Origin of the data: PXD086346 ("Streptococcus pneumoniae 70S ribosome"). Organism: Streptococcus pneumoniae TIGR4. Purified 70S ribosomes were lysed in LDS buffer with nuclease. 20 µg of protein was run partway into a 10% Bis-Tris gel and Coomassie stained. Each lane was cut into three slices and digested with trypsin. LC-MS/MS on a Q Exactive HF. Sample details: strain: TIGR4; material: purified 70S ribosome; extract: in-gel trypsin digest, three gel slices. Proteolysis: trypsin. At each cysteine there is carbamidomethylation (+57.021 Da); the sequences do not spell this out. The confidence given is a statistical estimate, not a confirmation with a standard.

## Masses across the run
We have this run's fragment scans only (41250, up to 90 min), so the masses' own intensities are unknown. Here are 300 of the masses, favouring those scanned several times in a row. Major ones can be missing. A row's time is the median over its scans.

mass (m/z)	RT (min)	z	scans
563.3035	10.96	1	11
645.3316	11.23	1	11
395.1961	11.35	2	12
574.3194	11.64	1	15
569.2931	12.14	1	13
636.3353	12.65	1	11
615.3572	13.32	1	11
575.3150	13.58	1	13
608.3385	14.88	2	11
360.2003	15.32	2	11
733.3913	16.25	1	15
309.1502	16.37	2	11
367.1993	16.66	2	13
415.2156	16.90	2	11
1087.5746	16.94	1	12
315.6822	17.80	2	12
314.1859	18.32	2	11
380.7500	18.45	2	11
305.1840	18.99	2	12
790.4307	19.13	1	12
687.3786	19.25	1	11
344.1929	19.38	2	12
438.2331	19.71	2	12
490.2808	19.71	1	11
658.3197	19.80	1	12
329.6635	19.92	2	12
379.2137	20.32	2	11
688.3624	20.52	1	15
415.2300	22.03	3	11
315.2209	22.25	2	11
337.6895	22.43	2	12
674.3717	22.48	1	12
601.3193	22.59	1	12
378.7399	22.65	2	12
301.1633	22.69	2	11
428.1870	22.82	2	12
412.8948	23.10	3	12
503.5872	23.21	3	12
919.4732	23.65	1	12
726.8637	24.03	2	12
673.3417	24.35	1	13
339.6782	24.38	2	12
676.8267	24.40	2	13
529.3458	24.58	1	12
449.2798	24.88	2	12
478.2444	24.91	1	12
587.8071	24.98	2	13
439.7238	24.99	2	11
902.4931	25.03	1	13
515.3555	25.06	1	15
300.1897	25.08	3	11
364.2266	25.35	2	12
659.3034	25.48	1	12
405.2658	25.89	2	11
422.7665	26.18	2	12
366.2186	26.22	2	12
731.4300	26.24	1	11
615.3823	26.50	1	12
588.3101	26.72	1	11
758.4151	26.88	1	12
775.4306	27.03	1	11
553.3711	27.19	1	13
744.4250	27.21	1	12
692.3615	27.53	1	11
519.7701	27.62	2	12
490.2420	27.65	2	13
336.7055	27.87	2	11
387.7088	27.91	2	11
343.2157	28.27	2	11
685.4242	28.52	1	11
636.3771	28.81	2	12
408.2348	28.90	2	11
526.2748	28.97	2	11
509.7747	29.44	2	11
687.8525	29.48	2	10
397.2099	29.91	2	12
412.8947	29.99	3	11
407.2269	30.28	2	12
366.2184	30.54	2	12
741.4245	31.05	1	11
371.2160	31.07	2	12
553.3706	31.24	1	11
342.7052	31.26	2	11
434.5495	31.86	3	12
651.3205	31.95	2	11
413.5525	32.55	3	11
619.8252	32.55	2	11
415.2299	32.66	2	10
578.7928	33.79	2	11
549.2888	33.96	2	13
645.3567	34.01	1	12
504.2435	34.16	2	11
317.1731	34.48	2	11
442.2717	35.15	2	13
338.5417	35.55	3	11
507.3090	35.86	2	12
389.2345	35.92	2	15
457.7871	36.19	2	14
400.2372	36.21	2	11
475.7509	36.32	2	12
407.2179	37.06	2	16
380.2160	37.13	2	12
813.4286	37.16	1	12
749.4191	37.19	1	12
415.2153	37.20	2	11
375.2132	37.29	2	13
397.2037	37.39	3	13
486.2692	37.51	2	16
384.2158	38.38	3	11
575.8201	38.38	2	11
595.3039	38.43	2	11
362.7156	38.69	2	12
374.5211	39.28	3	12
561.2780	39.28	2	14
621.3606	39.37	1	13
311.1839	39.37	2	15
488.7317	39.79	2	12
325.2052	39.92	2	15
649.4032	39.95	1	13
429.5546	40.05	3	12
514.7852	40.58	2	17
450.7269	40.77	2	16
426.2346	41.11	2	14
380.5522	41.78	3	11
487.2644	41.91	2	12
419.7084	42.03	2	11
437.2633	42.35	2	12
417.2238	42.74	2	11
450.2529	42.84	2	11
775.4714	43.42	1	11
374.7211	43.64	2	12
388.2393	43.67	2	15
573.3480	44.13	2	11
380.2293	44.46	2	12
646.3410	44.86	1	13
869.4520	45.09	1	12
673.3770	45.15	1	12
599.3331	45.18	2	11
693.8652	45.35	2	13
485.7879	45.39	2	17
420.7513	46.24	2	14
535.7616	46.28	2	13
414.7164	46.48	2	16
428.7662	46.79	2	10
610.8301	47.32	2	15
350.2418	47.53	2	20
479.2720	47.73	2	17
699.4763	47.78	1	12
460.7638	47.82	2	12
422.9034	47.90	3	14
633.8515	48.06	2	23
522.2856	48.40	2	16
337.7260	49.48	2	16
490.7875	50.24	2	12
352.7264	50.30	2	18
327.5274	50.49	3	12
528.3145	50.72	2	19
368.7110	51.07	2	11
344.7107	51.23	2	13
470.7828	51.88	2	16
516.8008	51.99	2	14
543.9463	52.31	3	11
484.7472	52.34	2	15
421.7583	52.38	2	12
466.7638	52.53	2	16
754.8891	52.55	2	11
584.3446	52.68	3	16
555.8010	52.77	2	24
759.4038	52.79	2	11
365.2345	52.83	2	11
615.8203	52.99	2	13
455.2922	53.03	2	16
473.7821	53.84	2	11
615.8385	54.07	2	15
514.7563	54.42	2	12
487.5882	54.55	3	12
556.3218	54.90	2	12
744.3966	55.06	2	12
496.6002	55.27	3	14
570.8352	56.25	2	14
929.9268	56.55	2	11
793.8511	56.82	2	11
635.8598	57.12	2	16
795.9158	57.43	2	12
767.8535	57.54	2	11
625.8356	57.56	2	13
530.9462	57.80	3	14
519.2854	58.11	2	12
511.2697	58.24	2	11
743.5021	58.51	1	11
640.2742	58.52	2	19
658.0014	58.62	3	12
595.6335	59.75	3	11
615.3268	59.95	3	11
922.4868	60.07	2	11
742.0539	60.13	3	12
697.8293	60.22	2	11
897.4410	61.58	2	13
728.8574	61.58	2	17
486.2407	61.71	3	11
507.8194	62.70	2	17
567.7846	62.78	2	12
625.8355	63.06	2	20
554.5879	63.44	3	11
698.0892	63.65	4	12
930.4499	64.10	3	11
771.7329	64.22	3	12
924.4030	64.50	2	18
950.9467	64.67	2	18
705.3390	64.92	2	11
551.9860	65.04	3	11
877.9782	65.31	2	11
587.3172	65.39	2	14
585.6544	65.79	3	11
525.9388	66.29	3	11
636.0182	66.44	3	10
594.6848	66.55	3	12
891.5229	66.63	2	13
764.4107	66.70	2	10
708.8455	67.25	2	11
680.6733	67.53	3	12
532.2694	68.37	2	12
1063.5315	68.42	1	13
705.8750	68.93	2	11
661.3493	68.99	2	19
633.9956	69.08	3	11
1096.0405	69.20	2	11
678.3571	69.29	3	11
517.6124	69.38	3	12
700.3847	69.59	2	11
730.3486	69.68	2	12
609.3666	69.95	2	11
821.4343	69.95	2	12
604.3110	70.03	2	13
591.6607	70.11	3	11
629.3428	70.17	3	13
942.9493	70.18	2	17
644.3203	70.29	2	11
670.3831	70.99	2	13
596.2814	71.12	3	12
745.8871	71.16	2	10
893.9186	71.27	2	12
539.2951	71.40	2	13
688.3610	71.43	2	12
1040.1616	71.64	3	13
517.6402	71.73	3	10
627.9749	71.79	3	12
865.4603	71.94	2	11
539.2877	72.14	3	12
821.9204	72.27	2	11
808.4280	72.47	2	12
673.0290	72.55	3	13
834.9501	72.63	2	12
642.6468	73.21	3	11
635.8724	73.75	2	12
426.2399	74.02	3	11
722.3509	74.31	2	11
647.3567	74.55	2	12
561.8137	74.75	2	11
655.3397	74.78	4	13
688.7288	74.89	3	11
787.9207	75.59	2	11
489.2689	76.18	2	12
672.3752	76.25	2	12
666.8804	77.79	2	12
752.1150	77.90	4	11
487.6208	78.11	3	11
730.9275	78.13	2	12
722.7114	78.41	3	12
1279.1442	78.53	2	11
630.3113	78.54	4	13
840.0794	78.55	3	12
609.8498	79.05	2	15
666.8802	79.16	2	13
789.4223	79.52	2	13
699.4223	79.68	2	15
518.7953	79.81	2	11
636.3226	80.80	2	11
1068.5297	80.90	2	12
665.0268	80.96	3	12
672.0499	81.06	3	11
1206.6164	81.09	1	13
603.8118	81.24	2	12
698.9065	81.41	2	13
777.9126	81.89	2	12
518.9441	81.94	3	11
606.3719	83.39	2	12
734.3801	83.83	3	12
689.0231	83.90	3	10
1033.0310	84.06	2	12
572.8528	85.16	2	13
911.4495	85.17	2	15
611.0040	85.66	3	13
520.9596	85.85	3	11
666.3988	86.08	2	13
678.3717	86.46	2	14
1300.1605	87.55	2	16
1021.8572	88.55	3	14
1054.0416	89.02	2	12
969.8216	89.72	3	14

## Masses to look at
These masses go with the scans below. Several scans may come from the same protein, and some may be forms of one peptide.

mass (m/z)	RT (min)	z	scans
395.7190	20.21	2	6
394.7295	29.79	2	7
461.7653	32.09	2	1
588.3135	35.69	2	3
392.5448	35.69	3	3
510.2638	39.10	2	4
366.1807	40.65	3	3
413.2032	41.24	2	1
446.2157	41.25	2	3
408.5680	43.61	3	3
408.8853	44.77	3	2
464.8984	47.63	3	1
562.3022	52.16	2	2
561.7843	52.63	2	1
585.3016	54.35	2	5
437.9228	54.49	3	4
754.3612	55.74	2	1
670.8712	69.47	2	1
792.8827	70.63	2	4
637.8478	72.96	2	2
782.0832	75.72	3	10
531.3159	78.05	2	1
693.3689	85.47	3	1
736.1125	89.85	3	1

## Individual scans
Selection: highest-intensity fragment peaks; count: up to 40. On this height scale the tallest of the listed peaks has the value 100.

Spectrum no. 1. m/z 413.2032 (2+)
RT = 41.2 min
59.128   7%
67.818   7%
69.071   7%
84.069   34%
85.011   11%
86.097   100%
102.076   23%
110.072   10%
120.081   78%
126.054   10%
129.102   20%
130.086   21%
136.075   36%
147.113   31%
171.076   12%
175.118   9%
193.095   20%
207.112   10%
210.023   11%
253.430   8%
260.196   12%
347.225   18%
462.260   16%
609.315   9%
Assignments: y(1) (147.11); y(2) (260.20); y(3) (347.23); y(4) (462.26); y(5) (609.32); y(1)-H2O (129.10); y(1)-NH3 (130.09); imm(L/I) (86.10); imm(F) (120.08)
Match: ESFDSLK - 0.99
From: Polysaccharide pyruvyl transferase domain-containing protein (SP_0355, A0A0H2UNJ0)

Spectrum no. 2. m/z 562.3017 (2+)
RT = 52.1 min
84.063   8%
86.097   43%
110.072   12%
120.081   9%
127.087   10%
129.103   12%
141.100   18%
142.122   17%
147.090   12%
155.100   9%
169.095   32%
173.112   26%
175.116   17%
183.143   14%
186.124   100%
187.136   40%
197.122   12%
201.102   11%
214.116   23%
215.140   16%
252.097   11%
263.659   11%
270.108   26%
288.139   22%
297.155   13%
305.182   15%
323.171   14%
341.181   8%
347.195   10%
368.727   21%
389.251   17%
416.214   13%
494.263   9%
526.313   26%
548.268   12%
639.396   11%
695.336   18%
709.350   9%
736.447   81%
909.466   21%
Assignments: y(3) (347.20); y(4) (494.26); y(6) (709.35); y(8) (909.47); b(2) (215.14); y(1)-H2O (129.10); imm(L/I) (86.10); imm(F) (120.08)
Match: LTSLNTFAEK - 0.90
From: Probable purine biosynthesis transcriptional regulator PurR (purR, P65832)

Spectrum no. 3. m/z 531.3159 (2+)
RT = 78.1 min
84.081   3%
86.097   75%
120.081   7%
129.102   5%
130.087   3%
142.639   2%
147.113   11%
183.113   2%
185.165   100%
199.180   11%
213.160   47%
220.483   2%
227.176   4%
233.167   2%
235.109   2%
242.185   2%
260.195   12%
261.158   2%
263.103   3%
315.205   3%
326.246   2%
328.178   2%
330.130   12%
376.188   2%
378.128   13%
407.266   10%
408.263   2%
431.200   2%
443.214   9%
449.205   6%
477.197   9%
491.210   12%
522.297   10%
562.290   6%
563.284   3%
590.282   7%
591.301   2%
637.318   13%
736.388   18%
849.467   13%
Assignments: y(1) (147.11); y(2) (260.20); y(3) (407.27); y(4) (522.30); y(5) (637.32); y(6) (736.39); y(7) (849.47); b(2) (213.16); b(3) (326.25); y(1)-H2O (129.10); y(1)-NH3 (130.09); y(2)-H2O (242.19); a(2) (185.17); int(LI-CO) (199.18); int(LI) (227.18); int(FL-CO) (233.17); int(DF-CO) (235.11); int(FL) (261.16); int(DF) (263.10); int(VDD) (330.13); int(DFL) (376.19); int(DDF) (378.13); int(IVDD) (443.21); int(VDDF) (477.20); imm(K-NH3) (84.08); imm(L/I) (86.10); imm(F) (120.08)
Match: VLIVDDFLK - 0.99
From: Probable purine biosynthesis transcriptional regulator PurR (purR, P65832)

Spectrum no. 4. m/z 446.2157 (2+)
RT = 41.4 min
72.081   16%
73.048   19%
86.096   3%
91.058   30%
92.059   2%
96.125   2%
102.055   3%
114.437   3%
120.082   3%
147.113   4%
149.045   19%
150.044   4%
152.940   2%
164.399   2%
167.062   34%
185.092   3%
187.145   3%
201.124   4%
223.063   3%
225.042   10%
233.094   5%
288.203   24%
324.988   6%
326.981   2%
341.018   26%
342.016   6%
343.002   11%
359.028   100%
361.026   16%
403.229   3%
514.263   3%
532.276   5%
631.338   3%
Assignments: y(2) (288.20); y(3) (403.23); y(4) (532.28); y(5) (631.34); y(4)-H2O (514.26); a(1) (102.06); a(2) (233.09); imm(V) (72.08); imm(L/I) (86.10)
Match: EMVEDLR - 0.98
From: Probable purine biosynthesis transcriptional regulator PurR (purR, P65832)

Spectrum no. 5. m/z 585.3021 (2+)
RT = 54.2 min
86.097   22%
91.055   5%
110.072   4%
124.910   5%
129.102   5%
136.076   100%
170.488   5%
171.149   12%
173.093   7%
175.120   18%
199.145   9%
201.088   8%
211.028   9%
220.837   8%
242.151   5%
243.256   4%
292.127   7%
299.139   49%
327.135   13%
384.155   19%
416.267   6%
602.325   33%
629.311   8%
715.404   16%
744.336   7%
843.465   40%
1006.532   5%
Assignments: y(1) (175.12); y(3) (416.27); y(5) (602.33); y(6) (715.40); y(8) (843.47); y(9) (1006.53); b(2) (327.14); b(3) (384.16); a(2) (299.14); int(LQ) (242.15); int(YGA) (292.13); imm(L/I) (86.10); imm(Y) (136.08)
Match: YYGAIGELQR - 0.99
From: Polysaccharide pyruvyl transferase domain-containing protein (SP_0355, A0A0H2UNJ0)

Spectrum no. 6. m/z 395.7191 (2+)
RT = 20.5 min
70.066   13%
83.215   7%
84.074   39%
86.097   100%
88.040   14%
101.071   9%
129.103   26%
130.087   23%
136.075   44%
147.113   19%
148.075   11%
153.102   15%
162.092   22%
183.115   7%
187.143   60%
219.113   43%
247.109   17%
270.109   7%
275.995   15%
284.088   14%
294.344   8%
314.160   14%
Assignments: none made
Match: no confident match

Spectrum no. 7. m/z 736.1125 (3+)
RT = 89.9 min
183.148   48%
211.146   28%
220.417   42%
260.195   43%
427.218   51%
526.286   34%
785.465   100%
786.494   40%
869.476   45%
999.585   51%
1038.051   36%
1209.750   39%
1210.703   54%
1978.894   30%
Assignments: y(2) (260.20); y(7) (785.47); y(11) (1209.75); b(7) (869.48); int(IPSE) (427.22); int(PSELV) (526.29)
Match: KLETFHLKPITIPSELVLK - 0.60
From: Polysaccharide pyruvyl transferase domain-containing protein (SP_0355, A0A0H2UNJ0), if the peptide is right

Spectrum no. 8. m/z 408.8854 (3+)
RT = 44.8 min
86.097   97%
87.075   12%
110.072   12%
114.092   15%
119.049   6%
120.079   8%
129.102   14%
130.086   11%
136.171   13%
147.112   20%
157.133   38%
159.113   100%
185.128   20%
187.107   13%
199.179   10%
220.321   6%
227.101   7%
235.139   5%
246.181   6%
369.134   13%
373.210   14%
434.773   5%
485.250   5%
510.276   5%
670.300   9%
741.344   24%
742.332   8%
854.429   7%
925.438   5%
Assignments: y(1) (147.11); y(3) (373.21); y(4) (510.28); y(5) (670.30); y(6) (741.34); y(7) (854.43); y(8) (925.44); b(2) (187.11); y(1)-H2O (129.10); y(1)-NH3 (130.09); a(2) (159.11); int(IA-CO) (157.13); int(IA) (185.13); int(ACH) (369.13); imm(L/I) (86.10); imm(H) (110.07)
Match: SVIAIACHPEK - 0.99
From: Polysaccharide pyruvyl transferase domain-containing protein (SP_0355, A0A0H2UNJ0)

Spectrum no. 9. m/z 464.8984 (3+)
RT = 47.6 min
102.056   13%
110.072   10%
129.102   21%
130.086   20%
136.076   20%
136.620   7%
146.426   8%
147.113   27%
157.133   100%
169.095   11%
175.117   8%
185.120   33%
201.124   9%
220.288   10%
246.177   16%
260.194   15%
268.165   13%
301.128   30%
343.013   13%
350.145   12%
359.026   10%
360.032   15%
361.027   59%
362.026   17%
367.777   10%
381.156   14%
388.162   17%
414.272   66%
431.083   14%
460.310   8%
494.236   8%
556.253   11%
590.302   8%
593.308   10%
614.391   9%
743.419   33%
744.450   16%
Assignments: y(1) (147.11); y(2) (260.19); y(4) (460.31); b(2) (301.13); b(3) (388.16); b(5) (556.25); y(1)-H2O (129.10); y(1)-NH3 (130.09); imm(E) (102.06); imm(H) (110.07); imm(Y) (136.08)
Match: YHSPAEM[Oxidation]TSLLK - 0.99
From: Polysaccharide pyruvyl transferase domain-containing protein (SP_0355, A0A0H2UNJ0)

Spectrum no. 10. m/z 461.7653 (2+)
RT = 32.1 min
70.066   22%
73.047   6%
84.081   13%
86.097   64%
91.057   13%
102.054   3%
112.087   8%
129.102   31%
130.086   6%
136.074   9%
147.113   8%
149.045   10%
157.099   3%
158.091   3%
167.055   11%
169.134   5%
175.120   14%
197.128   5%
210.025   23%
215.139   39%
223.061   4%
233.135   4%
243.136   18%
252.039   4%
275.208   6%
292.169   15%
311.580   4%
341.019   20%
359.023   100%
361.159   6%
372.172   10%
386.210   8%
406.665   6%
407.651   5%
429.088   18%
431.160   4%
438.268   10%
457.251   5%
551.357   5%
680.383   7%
Assignments: y(1) (147.11); y(2) (275.21); y(3) (438.27); y(4) (551.36); b(2) (243.14); b(3) (372.17); y(1)-H2O (129.10); y(1)-NH3 (130.09); a(2) (215.14); imm(K-NH3) (84.08); imm(L/I) (86.10); imm(E) (102.05); imm(Y) (136.07)
Match: LEEIYKK - 0.98
From: Regulator of chromosome segregation (rocS, Q8DQ15)

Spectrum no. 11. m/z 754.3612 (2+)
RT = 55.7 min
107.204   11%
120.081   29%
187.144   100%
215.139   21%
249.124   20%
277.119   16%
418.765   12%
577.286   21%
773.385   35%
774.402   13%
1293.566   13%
Assignments: y(5) (577.29); y(11) (1293.57); b(2) (215.14); a(2) (187.14); int(FE-CO) (249.12); int(FE) (277.12); imm(F) (120.08)
Match: TIFEDEPVSEDVK - 0.60
From: Regulator of chromosome segregation (rocS, Q8DQ15), if the peptide is right

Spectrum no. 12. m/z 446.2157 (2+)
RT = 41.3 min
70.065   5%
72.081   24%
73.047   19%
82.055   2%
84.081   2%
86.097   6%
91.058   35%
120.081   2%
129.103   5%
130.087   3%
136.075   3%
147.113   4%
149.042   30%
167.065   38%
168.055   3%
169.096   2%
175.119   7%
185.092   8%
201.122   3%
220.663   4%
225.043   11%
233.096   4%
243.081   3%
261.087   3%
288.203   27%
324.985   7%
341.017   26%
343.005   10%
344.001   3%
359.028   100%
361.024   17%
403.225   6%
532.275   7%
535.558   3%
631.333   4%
The same precursor as scan 4 and at about the same time. Shared peaks include that scan's y(2), y(3), y(4) and y(5).
Assignments: y(1) (175.12); y(2) (288.20); y(3) (403.23); y(4) (532.28); y(5) (631.33); b(2) (261.09); b(2)-H2O (243.08); a(2) (233.10); imm(V) (72.08); imm(L/I) (86.10)
Match: EMVEDLR - 0.99
From: Probable purine biosynthesis transcriptional regulator PurR (purR, P65832)

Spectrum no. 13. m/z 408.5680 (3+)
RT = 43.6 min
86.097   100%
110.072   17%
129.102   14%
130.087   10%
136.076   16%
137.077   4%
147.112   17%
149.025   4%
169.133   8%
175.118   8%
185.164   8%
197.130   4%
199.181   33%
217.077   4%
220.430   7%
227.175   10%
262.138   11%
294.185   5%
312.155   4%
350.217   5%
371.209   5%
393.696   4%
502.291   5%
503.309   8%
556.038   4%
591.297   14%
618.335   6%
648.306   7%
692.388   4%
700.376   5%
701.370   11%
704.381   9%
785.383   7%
Assignments: y(1) (147.11); y(3) (371.21); y(5) (648.31); y(6) (785.38); b(2) (227.18); y(1)-H2O (129.10); y(1)-NH3 (130.09); a(2) (199.18); int(LVH) (350.22); imm(L/I) (86.10); imm(H) (110.07); imm(Y) (136.08); imm(Y)+i (137.08)
Match: IILVHYNHSK - 0.99
From: Polysaccharide pyruvyl transferase domain-containing protein (SP_0355, A0A0H2UNJ0)

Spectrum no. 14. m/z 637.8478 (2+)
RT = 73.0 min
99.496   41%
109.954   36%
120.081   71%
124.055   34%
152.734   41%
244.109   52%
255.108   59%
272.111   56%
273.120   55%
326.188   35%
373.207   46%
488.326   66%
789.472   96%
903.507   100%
Assignments: y(4) (488.33); y(7) (789.47); y(8) (903.51); b(4) (273.12); b(4)-H2O (255.11)
Match: GGGTVNGMISLLR - 0.90
From: Probable purine biosynthesis transcriptional regulator PurR (purR, P65832)

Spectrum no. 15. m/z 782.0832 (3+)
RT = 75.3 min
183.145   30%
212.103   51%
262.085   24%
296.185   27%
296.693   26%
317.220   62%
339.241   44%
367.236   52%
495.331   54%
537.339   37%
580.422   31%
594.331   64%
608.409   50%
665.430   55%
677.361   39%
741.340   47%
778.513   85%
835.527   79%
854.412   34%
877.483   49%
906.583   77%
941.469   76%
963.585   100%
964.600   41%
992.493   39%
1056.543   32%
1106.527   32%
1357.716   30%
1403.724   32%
Assignments: y(3) (317.22); y(5) (594.33); y(8) (941.47); b(3) (339.24); b(5) (495.33); b(6) (608.41); b(7) (665.43); b(8) (778.51); b(9) (835.53); b(10) (906.58); b(11) (963.59); y(6)-CH4SO (677.36); y(9)-CH4SO (992.49); int(PN) (212.10); int(M[Oxidation]N) (262.09); int(PIGVLG) (537.34)
Match: KPIGVLGIGAGPNNDSLM[Oxidation]NYGIK - 0.99
From: Polysaccharide pyruvyl transferase domain-containing protein (SP_0355, A0A0H2UNJ0)

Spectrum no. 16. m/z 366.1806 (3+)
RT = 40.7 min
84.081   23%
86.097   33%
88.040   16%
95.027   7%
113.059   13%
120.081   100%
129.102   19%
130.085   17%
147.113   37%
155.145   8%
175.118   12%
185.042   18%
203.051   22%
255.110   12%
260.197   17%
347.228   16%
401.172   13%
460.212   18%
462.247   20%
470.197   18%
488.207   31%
Against scan 1, this peptide measures about 271.13 Da heavier. Recurring here: that scan's y(1), y(2) and y(3).
Assignments: y(1) (147.11); y(2) (260.20); y(3) (347.23); y(4) (462.25); b(3) (401.17); b(4) (488.21); y(1)-H2O (129.10); y(1)-NH3 (130.09); b(2)-NH3 (255.11); b(4)-H2O (470.20); a(1) (88.04); a(4) (460.21); imm(K-NH3) (84.08); imm(L/I) (86.10); imm(F) (120.08)
Match: DRESFDSLK - 0.99
From: Polysaccharide pyruvyl transferase domain-containing protein (SP_0355, A0A0H2UNJ0)

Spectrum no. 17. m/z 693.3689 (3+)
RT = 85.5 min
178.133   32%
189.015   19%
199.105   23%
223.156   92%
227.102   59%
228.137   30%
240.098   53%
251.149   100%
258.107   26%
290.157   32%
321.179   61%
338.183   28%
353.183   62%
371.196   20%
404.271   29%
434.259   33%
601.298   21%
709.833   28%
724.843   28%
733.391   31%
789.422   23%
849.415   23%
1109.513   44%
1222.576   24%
Assignments: y(3) (321.18); y(4) (434.26); b(2) (251.15); b(3) (338.18); b(8) (789.42); b(13)^2 (709.83); a(2) (223.16); int(PSAP) (353.18)
Match: HLSPSAPVHETFDLIISSK - 0.90
From: Polysaccharide pyruvyl transferase domain-containing protein (SP_0355, A0A0H2UNJ0)

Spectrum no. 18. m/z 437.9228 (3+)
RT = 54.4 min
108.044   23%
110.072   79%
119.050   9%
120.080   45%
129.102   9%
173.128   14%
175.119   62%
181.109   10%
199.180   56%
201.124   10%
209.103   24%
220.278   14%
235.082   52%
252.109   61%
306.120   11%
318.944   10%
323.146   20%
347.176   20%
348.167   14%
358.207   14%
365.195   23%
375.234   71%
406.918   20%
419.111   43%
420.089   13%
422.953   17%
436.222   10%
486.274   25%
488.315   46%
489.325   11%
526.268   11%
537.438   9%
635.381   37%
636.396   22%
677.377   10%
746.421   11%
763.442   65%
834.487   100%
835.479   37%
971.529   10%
Assignments: y(1) (175.12); y(3) (375.23); y(4) (488.32); y(5) (635.38); y(6) (763.44); y(7) (834.49); y(8) (971.53); y(8)^2 (486.27); b(6) (677.38); y(3)-NH3 (358.21); y(6)-NH3 (746.42); a(2) (199.18); int(TV-CO) (173.13); int(HA-CO) (181.11); int(TV) (201.12); int(HA) (209.10); int(NH) (252.11); int(NHA) (323.15); int(INH) (365.20); imm(H) (110.07); imm(F) (120.08)
Match: IINHAQFITVR - 0.99
From: Polysaccharide pyruvyl transferase domain-containing protein (SP_0355, A0A0H2UNJ0)

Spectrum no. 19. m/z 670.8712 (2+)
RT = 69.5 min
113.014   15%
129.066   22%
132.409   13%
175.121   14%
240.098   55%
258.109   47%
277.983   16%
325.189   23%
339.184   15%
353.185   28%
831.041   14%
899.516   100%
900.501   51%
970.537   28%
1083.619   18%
Assignments: y(1) (175.12); y(7) (899.52); y(8) (970.54); y(9) (1083.62); b(2) (258.11); b(2)-H2O (240.10); b(3)-H2O (353.19)
Match: EQIAPQLLWSR - 0.90
From: Cell cycle regulator CcrZ (ccrZ, Q8DQV8)

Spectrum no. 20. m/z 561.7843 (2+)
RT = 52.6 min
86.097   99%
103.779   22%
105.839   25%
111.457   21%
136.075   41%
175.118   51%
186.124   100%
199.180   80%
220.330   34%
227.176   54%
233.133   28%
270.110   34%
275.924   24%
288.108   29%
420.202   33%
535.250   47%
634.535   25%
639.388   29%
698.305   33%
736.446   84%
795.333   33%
Assignments: y(1) (175.12); y(3) (420.20); y(5) (698.31); y(6) (795.33); b(2) (227.18); a(2) (199.18); imm(L/I) (86.10); imm(Y) (136.08)
Match: ILTPYDMNR - 0.99
From: Cell cycle regulator CcrZ (ccrZ, Q8DQV8)

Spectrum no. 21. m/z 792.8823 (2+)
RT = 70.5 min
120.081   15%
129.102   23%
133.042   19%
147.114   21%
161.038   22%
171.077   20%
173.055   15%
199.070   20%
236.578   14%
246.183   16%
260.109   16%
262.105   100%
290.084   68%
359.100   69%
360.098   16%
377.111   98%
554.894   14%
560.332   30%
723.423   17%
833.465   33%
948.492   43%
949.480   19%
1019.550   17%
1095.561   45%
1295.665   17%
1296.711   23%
Assignments: y(1) (147.11); y(2) (246.18); y(5) (560.33); y(8) (833.47); y(9) (948.49); y(10) (1095.56); y(12) (1295.67); b(2) (290.08); b(3) (377.11); y(1)-H2O (129.10); b(3)-H2O (359.10); a(1) (133.04); imm(F) (120.08)
Match: CESLFDSSVNSIVK - 0.99
From: Polysaccharide pyruvyl transferase domain-containing protein (SP_0355, A0A0H2UNJ0)

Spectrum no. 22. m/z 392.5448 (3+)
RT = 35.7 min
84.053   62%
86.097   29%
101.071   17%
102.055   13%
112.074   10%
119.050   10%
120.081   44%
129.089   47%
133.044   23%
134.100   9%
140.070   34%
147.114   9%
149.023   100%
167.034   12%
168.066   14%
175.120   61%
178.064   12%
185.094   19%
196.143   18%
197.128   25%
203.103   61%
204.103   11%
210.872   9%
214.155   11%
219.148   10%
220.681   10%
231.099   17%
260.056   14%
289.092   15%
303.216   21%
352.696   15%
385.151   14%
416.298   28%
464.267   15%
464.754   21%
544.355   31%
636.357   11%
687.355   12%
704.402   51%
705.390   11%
Assignments: y(1) (175.12); y(2) (303.22); y(3) (416.30); y(4) (544.36); y(5)^2 (352.70); b(2) (231.10); y(5)-NH3 (687.36); y(7)-NH3^2 (464.75); a(2) (203.10); imm(L/I) (86.10); imm(Q) (101.07); imm(E) (102.06); imm(C(cam)) (133.04)
Match: TEQLCQLKR - 0.99
From: Polysaccharide pyruvyl transferase domain-containing protein (SP_0355, A0A0H2UNJ0)

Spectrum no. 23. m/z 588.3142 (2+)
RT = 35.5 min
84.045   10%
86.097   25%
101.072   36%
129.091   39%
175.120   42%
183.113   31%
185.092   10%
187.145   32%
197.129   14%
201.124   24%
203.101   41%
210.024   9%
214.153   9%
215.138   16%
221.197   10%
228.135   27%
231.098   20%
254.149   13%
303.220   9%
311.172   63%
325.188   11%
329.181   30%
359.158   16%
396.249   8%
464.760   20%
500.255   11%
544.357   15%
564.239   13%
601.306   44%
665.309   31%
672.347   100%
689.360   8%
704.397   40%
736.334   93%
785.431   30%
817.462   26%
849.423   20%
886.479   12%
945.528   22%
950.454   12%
Same neutral mass as scan 22, in a different charge state and at about the same time. Recurring here: that scan's b(2), y(1), y(2) and y(4).
Assignments: y(1) (175.12); y(2) (303.22); y(4) (544.36); y(5) (704.40); y(6) (817.46); y(7) (945.53); b(2) (231.10); b(3) (359.16); y(7)-NH3^2 (464.76); a(2) (203.10); imm(E-H2O) (84.05); imm(L/I) (86.10); imm(Q) (101.07)
Match: TEQLCQLKR - 0.99
From: Polysaccharide pyruvyl transferase domain-containing protein (SP_0355, A0A0H2UNJ0)
Probably co-isolated: GAVTIATNM[Oxidation]AGR/2 at m/z 589.30, with b(3) (228.14); b(4) (329.18); y(6) (665.31); y(8) (849.42)

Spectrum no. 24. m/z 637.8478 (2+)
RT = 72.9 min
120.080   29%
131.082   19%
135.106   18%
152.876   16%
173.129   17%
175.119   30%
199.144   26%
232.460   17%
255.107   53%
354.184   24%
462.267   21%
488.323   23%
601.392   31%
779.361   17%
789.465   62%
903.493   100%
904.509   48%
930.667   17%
The same precursor as scan 14 and at about the same time. The peaks in common include scan 14's y(4), y(7) and y(8).
Assignments: y(1) (175.12); y(4) (488.32); y(5) (601.39); y(7) (789.47); y(8) (903.49); b(4)-H2O (255.11); b(5)-H2O (354.18)
Match: GGGTVNGMISLLR - 0.90
From: Probable purine biosynthesis transcriptional regulator PurR (purR, P65832)

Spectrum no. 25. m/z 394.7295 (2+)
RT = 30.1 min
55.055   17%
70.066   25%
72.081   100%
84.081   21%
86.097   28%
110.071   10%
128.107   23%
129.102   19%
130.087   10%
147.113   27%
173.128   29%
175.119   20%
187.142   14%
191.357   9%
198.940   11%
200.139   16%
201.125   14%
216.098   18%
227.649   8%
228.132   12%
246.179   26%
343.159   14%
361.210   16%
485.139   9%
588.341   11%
Assignments: y(1) (147.11); y(2) (246.18); y(3) (361.21); y(5) (588.34); b(2) (201.13); y(1)-H2O (129.10); y(1)-NH3 (130.09); a(2) (173.13); int(TN) (216.10); imm(V) (72.08); imm(K-NH3) (84.08); imm(L/I) (86.10)
Match: VTNIDVK - 0.95
From: Probable purine biosynthesis transcriptional regulator PurR (purR, P65832)

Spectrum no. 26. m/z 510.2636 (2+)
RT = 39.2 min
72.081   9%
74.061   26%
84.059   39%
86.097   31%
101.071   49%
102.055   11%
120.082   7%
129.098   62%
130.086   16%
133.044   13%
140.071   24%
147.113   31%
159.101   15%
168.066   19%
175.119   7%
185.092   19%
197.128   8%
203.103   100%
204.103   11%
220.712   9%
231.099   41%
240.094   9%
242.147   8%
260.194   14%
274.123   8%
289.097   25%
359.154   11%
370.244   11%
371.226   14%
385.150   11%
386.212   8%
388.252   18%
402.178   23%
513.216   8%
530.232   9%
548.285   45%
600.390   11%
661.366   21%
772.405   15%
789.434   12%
Relative to scan 22, this peptide measures about 156.10 Da lighter. Shared peaks include that scan's b(2). Moved by the same mass: that scan's y(2) to 147.11 (y(1) here), y(3) to 260.19 (y(2) here), y(4) to 388.25 (y(3) here).
Assignments: y(1) (147.11); y(2) (260.19); y(3) (388.25); y(4) (548.29); y(5) (661.37); y(6) (789.43); b(2) (231.10); b(3) (359.15); y(1)-NH3 (130.09); y(3)-H2O (370.24); y(3)-NH3 (371.23); y(6)-NH3 (772.41); a(1) (74.06); a(2) (203.10); int(QL) (242.15); int(LC) (274.12); int(CQ) (289.10); int(QLC) (402.18); imm(L/I) (86.10); imm(Q) (101.07); imm(E) (102.06); imm(C(cam)) (133.04)
Match: TEQLCQLK - 0.99
From: Polysaccharide pyruvyl transferase domain-containing protein (SP_0355, A0A0H2UNJ0)

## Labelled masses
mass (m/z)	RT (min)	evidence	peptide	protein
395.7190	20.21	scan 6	not assigned	-
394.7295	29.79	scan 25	VTNIDVK	purR
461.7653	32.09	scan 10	LEEIYKK	rocS
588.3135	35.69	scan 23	TEQLCQLKR	Polysaccharide pyruvyl transferase domain-containing protein (A0A0H2UNJ0)
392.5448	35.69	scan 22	TEQLCQLKR	Polysaccharide pyruvyl transferase domain-containing protein (A0A0H2UNJ0)
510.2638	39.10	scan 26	TEQLCQLK	Polysaccharide pyruvyl transferase domain-containing protein (A0A0H2UNJ0)
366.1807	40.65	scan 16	DRESFDSLK	Polysaccharide pyruvyl transferase domain-containing protein (A0A0H2UNJ0)
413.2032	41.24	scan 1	ESFDSLK	Polysaccharide pyruvyl transferase domain-containing protein (A0A0H2UNJ0)
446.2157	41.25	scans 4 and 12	EMVEDLR	purR
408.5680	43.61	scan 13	IILVHYNHSK	Polysaccharide pyruvyl transferase domain-containing protein (A0A0H2UNJ0)
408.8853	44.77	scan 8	SVIAIACHPEK	Polysaccharide pyruvyl transferase domain-containing protein (A0A0H2UNJ0)
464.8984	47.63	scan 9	YHSPAEM[Oxidation]TSLLK	Polysaccharide pyruvyl transferase domain-containing protein (A0A0H2UNJ0)
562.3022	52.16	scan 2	LTSLNTFAEK	purR
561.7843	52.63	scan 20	ILTPYDMNR	ccrZ
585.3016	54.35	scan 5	YYGAIGELQR	Polysaccharide pyruvyl transferase domain-containing protein (A0A0H2UNJ0)
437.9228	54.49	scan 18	IINHAQFITVR	Polysaccharide pyruvyl transferase domain-containing protein (A0A0H2UNJ0)
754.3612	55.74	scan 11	TIFEDEPVSEDVK (uncertain)	rocS, if the peptide is right
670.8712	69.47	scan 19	EQIAPQLLWSR	ccrZ
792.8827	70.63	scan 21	CESLFDSSVNSIVK	Polysaccharide pyruvyl transferase domain-containing protein (A0A0H2UNJ0)
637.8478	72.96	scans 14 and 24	GGGTVNGMISLLR	purR
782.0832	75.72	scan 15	KPIGVLGIGAGPNNDSLM[Oxidation]NYGIK	Polysaccharide pyruvyl transferase domain-containing protein (A0A0H2UNJ0)
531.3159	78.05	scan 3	VLIVDDFLK	purR
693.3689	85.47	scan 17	HLSPSAPVHETFDLIISSK	Polysaccharide pyruvyl transferase domain-containing protein (A0A0H2UNJ0)
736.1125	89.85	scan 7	KLETFHLKPITIPSELVLK (uncertain)	Polysaccharide pyruvyl transferase domain-containing protein (A0A0H2UNJ0), if the peptide is right

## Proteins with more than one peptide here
- Scans 1, 5, 8, 9, 13, 15, 16, 17, 18, 21, 22, 23 and 26: 12 peptides of Polysaccharide pyruvyl transferase domain-containing protein (SP_0355, A0A0H2UNJ0). These scans cover residues 106-128, 130-168, 174-182, 189-198, 252-263, 285-295 and 299-322 of its 360 residues. Scan 7 may belong here too.
- Scans 2, 3, 4, 12, 14, 24 and 25: 5 peptides of Probable purine biosynthesis transcriptional regulator PurR (purR, P65832). These scans cover residues 23-32, 82-88, 200-221 and 253-259 of its 275 residues.
- Scans 19 and 20: 2 peptides of Cell cycle regulator CcrZ (ccrZ, Q8DQV8). These scans cover residues 47-57 and 75-83 of its 264 residues.